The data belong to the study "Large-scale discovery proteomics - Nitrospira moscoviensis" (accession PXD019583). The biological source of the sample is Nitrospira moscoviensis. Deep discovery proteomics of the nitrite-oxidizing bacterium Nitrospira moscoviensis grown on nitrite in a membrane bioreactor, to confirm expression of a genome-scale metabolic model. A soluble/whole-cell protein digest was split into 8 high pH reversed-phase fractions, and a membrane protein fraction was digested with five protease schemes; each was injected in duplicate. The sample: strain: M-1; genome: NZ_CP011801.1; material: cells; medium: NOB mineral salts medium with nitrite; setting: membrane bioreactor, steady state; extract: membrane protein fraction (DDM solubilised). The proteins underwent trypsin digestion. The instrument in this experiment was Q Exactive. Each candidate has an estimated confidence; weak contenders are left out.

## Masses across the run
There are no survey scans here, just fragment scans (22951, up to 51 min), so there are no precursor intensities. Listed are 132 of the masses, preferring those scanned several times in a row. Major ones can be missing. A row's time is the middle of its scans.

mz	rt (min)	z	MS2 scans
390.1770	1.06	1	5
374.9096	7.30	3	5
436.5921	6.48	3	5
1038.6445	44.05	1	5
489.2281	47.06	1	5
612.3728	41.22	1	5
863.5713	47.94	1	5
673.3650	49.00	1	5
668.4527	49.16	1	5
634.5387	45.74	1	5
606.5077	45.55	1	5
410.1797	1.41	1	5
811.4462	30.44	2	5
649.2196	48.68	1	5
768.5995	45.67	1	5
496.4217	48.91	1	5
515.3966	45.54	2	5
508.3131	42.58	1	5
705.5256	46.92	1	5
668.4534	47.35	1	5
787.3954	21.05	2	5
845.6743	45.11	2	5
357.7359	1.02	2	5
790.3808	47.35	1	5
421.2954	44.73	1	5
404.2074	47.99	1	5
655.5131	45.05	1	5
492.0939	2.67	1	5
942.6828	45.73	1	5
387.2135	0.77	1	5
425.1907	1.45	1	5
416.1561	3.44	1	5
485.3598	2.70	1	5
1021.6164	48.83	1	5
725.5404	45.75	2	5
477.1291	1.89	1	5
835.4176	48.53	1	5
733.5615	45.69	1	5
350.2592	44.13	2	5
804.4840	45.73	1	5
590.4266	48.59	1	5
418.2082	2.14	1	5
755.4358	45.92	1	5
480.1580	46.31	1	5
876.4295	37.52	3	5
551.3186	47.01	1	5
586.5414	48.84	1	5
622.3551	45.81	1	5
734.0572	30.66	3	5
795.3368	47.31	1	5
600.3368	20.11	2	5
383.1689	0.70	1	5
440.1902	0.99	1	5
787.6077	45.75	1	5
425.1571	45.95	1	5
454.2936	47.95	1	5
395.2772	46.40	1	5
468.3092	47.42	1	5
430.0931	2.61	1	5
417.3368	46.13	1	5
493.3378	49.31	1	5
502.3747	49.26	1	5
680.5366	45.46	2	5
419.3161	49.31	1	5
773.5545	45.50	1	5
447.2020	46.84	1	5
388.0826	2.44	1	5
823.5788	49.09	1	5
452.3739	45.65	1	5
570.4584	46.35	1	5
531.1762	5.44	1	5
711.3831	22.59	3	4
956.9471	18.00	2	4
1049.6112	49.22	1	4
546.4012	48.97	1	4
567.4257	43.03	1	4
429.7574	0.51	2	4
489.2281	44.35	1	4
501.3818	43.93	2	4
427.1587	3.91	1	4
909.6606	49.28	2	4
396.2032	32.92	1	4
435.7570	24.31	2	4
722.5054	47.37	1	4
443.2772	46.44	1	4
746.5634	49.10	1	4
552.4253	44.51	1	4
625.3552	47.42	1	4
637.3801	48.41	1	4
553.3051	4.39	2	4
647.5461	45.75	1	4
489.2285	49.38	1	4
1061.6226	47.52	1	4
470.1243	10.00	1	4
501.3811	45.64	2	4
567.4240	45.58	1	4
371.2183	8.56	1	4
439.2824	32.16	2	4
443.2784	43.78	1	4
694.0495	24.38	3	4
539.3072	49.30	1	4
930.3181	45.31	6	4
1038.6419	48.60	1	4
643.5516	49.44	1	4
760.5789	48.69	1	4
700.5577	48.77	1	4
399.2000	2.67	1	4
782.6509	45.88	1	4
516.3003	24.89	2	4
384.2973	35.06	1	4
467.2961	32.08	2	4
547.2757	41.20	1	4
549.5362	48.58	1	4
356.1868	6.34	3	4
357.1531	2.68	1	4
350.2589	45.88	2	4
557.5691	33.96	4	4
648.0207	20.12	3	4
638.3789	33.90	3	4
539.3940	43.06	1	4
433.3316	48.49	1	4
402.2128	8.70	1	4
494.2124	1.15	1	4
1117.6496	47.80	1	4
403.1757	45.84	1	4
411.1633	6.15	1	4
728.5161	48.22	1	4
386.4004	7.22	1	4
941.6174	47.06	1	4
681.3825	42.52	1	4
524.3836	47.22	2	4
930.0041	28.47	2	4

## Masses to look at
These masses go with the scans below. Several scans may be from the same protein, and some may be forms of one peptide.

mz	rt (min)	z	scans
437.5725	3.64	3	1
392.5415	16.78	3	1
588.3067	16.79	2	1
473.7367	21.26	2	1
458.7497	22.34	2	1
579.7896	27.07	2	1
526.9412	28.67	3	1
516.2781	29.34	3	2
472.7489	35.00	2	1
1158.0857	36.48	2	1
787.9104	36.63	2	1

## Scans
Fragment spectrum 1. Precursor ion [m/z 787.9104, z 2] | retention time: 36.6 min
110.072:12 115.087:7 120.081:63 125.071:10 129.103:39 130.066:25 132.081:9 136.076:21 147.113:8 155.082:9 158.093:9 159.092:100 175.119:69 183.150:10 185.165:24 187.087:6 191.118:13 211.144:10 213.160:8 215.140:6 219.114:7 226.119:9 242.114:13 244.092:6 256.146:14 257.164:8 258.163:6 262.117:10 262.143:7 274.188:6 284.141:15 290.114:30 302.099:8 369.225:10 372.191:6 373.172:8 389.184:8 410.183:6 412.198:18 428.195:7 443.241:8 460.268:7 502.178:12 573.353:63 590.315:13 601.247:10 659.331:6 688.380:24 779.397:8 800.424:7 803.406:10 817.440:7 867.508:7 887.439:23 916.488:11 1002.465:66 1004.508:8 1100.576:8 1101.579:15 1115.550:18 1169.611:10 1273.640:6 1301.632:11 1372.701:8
Proposed sequence: [+27.9949]-NFVNRIDDIWVR, probability 85%; something unlisted, probability 15%
Peak assignments:
175.119 y1
274.188 y2
460.268 y3
573.353 y4
688.380 y5
803.406 y6
916.488 y7
290.114 b2
389.184 b3
659.331 b5
887.439 b7
1002.465 b8
1115.550 b9
1301.632 b10
158.093 y1-17
257.164 y2-17
443.241 y3-17
1169.611 y9-17
262.117 a2
1273.640 a10
779.397 prec-17(2+)
120.081 F immonium
159.092 W immonium

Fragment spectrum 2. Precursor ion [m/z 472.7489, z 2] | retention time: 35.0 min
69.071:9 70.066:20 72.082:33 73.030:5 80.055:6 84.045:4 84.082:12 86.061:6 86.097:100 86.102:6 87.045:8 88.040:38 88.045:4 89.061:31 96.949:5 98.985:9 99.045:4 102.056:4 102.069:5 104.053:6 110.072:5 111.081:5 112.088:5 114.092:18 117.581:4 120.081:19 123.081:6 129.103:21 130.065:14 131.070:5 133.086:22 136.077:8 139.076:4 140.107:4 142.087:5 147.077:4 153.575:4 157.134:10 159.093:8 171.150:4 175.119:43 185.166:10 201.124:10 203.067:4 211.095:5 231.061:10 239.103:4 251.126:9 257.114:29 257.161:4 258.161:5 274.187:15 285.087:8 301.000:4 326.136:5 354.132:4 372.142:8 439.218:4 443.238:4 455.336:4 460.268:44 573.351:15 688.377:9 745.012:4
Compared with scan 1, the neutral mass is about 630.32 Da lighter. The peaks in common include scan 1's y1, y2, y3, y4 and y5. Shifted by that mass: scan 1's b7 to 257.114 (b2 here), b8 to 372.142 (b3 here).
Proposed sequence: [+27.9949]-IDDIWVR, probability 85%; something unlisted, probability 15%
Peak assignments:
175.119 y1
274.187 y2
460.268 y3
573.351 y4
688.377 y5
142.087 b1
257.114 b2
372.142 b3
257.161 y2-17
443.238 y3-17
239.103 b2-18
354.132 b3-18
114.092 a1
203.067 int. DD-28
231.061 int. DD
72.082 V immonium
86.097 L/I immonium
88.040 D immonium
112.088 R-17 immonium
159.093 W immonium

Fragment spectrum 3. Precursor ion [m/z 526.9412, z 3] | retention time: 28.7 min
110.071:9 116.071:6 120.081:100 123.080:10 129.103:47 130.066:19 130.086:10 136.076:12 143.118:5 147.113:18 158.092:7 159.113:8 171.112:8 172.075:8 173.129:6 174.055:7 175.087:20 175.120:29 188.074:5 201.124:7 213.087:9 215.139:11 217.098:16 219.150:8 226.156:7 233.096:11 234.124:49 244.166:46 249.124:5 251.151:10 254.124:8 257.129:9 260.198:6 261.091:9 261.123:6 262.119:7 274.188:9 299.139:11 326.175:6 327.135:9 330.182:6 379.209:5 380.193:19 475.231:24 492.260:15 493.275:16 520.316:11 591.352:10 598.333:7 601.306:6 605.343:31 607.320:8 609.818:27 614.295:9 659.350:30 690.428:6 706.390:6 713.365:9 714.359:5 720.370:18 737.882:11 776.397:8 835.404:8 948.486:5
Proposed sequence: NFVNRIDDIW[+31.9898]VR, probability 90%
Peak assignments:
175.120 y1
274.188 y2
492.260 y3
605.343 y4
720.370 y5
835.404 y6
948.486 y7
609.818 y9(2+)
659.350 y10(2+)
262.119 b2
475.231 b4
158.092 y1-17
601.306 y9-17(2+)
234.124 a2
120.081 F immonium

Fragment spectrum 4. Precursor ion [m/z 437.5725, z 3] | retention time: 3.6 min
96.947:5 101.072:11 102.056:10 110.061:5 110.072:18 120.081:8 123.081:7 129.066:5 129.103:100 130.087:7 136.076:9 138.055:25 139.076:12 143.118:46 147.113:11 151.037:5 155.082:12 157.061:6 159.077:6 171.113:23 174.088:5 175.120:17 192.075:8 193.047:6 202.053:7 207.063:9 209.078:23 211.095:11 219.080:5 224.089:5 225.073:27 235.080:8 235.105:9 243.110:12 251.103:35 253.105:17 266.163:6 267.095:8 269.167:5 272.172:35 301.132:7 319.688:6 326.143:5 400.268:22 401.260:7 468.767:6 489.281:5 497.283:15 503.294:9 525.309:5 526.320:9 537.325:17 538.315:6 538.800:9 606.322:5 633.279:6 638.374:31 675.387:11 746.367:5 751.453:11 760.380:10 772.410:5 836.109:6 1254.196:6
Proposed sequence: VAM[+15.9949]GGQITHKPR, probability 99%
Peak assignments:
175.120 y1
272.172 y2
400.268 y3
537.325 y4
269.167 y4(2+)
638.374 y5
319.688 y5(2+)
751.453 y6
468.767 y8(2+)
497.283 y9(2+)
606.322 y11(2+)
171.113 b2
143.118 a2
243.110 int. GGQ
101.072 Q immonium
110.072 H immonium

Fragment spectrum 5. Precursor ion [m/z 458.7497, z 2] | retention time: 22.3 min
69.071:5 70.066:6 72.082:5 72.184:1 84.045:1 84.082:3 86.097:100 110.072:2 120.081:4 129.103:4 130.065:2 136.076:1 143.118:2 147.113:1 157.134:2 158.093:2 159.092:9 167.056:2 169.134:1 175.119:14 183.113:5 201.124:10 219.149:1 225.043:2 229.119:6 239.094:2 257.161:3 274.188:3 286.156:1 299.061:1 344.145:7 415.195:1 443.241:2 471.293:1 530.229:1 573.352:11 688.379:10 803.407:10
Relative to scan 2, this peptide measures about 28.00 Da lighter. Shared peaks include scan 2's y1, y2, y4 and y5. Moved by the same mass: that scan's b2 to 229.119, b3 to 344.145.
Proposed sequence: IDDIWVR, probability 99%
Peak assignments:
175.119 y1
274.188 y2
573.352 y4
688.379 y5
803.407 y6
229.119 b2
344.145 b3
158.093 y1-17
257.161 y2-17
443.241 y3-17
201.124 a2
286.156 int. WV
530.229 int. DDIW
72.082 V immonium
86.097 L/I immonium
159.092 W immonium

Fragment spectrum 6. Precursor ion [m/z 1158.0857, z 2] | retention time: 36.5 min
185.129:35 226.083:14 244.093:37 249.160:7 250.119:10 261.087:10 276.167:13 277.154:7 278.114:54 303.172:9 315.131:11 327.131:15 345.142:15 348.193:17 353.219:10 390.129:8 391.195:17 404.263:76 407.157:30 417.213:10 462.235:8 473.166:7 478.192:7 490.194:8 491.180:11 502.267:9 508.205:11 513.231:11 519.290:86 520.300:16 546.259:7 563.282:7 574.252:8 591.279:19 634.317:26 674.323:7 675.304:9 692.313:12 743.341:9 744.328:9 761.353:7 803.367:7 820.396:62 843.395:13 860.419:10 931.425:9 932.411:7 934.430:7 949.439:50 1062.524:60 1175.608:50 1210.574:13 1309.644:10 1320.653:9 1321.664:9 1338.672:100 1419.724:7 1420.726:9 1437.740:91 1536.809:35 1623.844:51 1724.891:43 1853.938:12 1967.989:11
Proposed sequence: ALYNETSVVYLLEWDDRTK, probability 99%
Peak assignments:
404.263 y3
519.290 y4
634.317 y5
820.396 y6
949.439 y7
1062.524 y8
1175.608 y9
1338.672 y10
1437.740 y11
1536.809 y12
1623.844 y13
1724.891 y14
1853.938 y15
1967.989 y16
185.129 b2
348.193 b3
462.235 b4
591.279 b5
502.267 y4-17
803.367 y6-17
931.425 y7-18
932.411 y7-17
1320.653 y10-18
1419.724 y11-18
1420.726 y11-17
574.252 b5-17
675.304 b6-17
761.353 b7-18
860.419 b8-18
563.282 a5
226.083 int. NE-18
244.093 int. NE
249.160 int. LY-28
250.119 int. YN-28
277.154 int. LY
278.114 int. YN
327.131 int. NET-18
345.142 int. NET
391.195 int. LYN
407.157 int. YNE
508.205 int. YNET
1321.664 y10-18 13C

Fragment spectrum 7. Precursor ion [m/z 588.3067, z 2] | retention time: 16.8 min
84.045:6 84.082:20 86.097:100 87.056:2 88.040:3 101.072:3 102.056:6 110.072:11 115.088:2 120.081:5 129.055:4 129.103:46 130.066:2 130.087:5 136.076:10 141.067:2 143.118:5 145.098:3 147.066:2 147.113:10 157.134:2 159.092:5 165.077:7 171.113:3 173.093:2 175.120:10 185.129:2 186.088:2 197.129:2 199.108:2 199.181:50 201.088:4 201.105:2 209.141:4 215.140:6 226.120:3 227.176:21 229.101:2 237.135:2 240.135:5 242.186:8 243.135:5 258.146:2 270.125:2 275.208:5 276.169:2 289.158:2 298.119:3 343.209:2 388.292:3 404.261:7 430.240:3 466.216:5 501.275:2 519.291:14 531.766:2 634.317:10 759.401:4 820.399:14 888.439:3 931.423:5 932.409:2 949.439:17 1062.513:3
Against scan 6, this peptide measures about 1139.56 Da lighter. The peaks in common include scan 6's y3, y4, y5, y6 and y7.
Proposed sequence: LLEWDDRTK, probability 99%
Peak assignments:
147.113 y1
404.261 y3
519.291 y4
634.317 y5
820.399 y6
949.439 y7
531.766 y8(2+)
227.176 b2
129.103 y1-18
130.087 y1-17
501.275 y4-18
931.423 y7-18
932.409 y7-17
466.216 y7-18(2+)
199.181 a2
215.140 int. LE-28
243.135 int. LE
84.045 E-18 immonium
84.082 K-17 immonium
86.097 L/I immonium
88.040 D immonium
102.056 E immonium
159.092 W immonium

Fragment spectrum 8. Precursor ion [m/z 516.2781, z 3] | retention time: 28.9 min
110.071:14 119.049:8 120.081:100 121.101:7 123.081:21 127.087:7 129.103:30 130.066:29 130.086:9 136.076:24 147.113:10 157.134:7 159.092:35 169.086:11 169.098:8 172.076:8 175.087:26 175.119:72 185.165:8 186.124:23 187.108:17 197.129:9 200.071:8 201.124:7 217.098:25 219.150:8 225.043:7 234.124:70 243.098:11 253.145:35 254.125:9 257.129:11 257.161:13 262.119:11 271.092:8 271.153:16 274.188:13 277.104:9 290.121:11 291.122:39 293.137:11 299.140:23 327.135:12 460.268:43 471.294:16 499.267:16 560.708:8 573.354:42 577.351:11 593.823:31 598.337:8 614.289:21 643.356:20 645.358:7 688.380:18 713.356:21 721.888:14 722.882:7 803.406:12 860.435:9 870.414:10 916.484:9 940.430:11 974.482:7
Against scan 1, the neutral mass is about 27.99 Da lighter. Recurring here: scan 1's y1, y2, y3, y4, y5, y6 and y7. Moved by the same mass: that scan's b2 to 262.119.
Proposed sequence: NFVNRIDDIWVR, probability 99%
Peak assignments:
175.119 y1
274.188 y2
460.268 y3
573.354 y4
688.380 y5
803.406 y6
916.484 y7
593.823 y9(2+)
643.356 y10(2+)
262.119 b2
257.161 y2-17
234.124 a2
271.153 int. NR
499.267 int. NRID
120.081 F immonium
159.092 W immonium

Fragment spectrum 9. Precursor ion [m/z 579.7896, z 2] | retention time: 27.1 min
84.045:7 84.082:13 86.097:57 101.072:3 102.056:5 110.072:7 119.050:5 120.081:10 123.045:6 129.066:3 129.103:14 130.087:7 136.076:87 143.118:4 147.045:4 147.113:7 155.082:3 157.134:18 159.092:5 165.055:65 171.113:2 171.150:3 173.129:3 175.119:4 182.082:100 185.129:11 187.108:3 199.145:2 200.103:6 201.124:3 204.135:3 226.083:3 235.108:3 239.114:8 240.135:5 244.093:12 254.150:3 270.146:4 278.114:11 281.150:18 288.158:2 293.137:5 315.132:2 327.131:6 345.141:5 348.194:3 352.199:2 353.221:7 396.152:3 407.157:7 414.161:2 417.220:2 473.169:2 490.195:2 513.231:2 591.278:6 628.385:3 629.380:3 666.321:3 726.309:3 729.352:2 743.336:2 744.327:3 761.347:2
Against scan 6, this peptide measures about 1156.59 Da lighter. Recurring here: scan 6's b2, b3 and b5. Moved by the same mass: scan 6's y10 to 182.082 (y1 here), y11 to 281.150 (y2 here).
Proposed sequence: ALYNETSVVY, probability 98%
Peak assignments:
182.082 y1
281.150 y2
185.129 b2
348.194 b3
591.278 b5
761.347 b7-18
157.134 a2
171.150 int. VV-28
187.108 int. SV
199.145 int. VV
226.083 int. NE-18
244.093 int. NE
270.146 int. TSV-18
278.114 int. YN
288.158 int. TSV
327.131 int. NET-18
345.141 int. NET
407.157 int. YNE
84.045 E-18 immonium
86.097 L/I immonium
102.056 E immonium
136.076 Y immonium

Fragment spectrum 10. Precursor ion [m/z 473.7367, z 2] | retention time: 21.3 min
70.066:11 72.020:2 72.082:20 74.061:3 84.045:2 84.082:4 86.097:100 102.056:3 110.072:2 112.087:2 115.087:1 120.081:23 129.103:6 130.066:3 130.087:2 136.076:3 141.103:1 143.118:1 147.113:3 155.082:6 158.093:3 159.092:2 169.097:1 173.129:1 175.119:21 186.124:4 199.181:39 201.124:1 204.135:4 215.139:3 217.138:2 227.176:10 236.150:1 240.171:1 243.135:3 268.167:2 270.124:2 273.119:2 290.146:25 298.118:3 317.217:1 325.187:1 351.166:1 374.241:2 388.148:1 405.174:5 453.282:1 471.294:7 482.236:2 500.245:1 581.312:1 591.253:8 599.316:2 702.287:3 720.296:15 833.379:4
Compared with scan 7, the neutral mass is about 229.14 Da lighter. Recurring here: scan 7's b2. Moved by the same mass: that scan's y3 to 175.119 (y1 here), y4 to 290.146 (y2 here), y5 to 405.174 (y3 here), y6 to 591.253 (y4 here), y7 to 720.296 (y5 here).
Proposed sequence: LLEWDDR, probability 99%
Peak assignments:
175.119 y1
290.146 y2
405.174 y3
591.253 y4
720.296 y5
833.379 y6
227.176 b2
158.093 y1-17
273.119 y2-17
388.148 y3-17
702.287 y5-18
199.181 a2
215.139 int. LE-28
243.135 int. LE
84.045 E-18 immonium
86.097 L/I immonium
102.056 E immonium
112.087 R-17 immonium
159.092 W immonium

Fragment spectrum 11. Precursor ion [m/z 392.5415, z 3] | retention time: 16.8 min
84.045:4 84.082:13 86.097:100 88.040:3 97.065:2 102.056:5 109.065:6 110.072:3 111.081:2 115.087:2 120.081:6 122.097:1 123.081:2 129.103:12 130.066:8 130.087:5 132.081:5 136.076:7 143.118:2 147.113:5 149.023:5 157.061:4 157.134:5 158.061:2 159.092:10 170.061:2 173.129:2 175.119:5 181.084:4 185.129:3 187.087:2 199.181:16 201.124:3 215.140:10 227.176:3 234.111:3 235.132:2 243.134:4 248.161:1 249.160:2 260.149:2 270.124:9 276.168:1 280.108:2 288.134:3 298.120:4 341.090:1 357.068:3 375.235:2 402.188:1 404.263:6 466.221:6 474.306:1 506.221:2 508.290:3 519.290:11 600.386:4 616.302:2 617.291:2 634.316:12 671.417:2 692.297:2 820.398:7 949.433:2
Same neutral mass as scan 7, at another charge and at about the same time. Shared peaks include scan 7's b2, y1, y3, y4, y5, y6 and y7.
Proposed sequence: LLEWDDRTK, probability 99%
Peak assignments:
147.113 y1
248.161 y2
404.263 y3
519.290 y4
260.149 y4(2+)
634.316 y5
820.398 y6
949.433 y7
227.176 b2
129.103 y1-18
130.087 y1-17
616.302 y5-18
617.291 y5-17
402.188 y6-17(2+)
466.221 y7-18(2+)
199.181 a2
215.140 int. LE-28
243.134 int. LE
84.045 E-18 immonium
84.082 K-17 immonium
86.097 L/I immonium
88.040 D immonium
102.056 E immonium
159.092 W immonium

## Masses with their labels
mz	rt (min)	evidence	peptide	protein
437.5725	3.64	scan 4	VAM[+15.9949]GGQITHKPR	Putative Nitrite oxidoreductase, cytochrome c containing membrane subunit (A0A0K2GHE3)
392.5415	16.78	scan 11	LLEWDDRTK	Putative Nitrite oxidoreductase, cytochrome c containing membrane subunit (A0A0K2GHE3)
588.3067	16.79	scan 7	LLEWDDRTK	Putative Nitrite oxidoreductase, cytochrome c containing membrane subunit (A0A0K2GHE3)
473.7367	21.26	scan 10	LLEWDDR	Putative Nitrite oxidoreductase, cytochrome c containing membrane subunit (A0A0K2GHE3)
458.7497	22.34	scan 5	IDDIWVR	Putative Nitrite oxidoreductase, cytochrome c containing membrane subunit (A0A0K2GHE3)
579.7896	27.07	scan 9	ALYNETSVVY	Putative Nitrite oxidoreductase, cytochrome c containing membrane subunit (A0A0K2GHE3)
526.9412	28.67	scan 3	NFVNRIDDIW[+31.9898]VR	Putative Nitrite oxidoreductase, cytochrome c containing membrane subunit (A0A0K2GHE3)
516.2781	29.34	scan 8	NFVNRIDDIWVR	Putative Nitrite oxidoreductase, cytochrome c containing membrane subunit (A0A0K2GHE3)
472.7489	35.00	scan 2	[+27.9949]-IDDIWVR	Putative Nitrite oxidoreductase, cytochrome c containing membrane subunit (A0A0K2GHE3)
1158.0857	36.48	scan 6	ALYNETSVVYLLEWDDRTK	Putative Nitrite oxidoreductase, cytochrome c containing membrane subunit (A0A0K2GHE3)
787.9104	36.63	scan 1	[+27.9949]-NFVNRIDDIWVR	Putative Nitrite oxidoreductase, cytochrome c containing membrane subunit (A0A0K2GHE3)

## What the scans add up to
- Scans 1, 2, 3, 4, 5, 6, 7, 8, 9, 10 and 11: 7 peptides of Putative Nitrite oxidoreductase, cytochrome c containing membrane subunit (NITMOv2_3640, A0A0K2GHE3). These scans cover residues 335-377 of its 591 residues.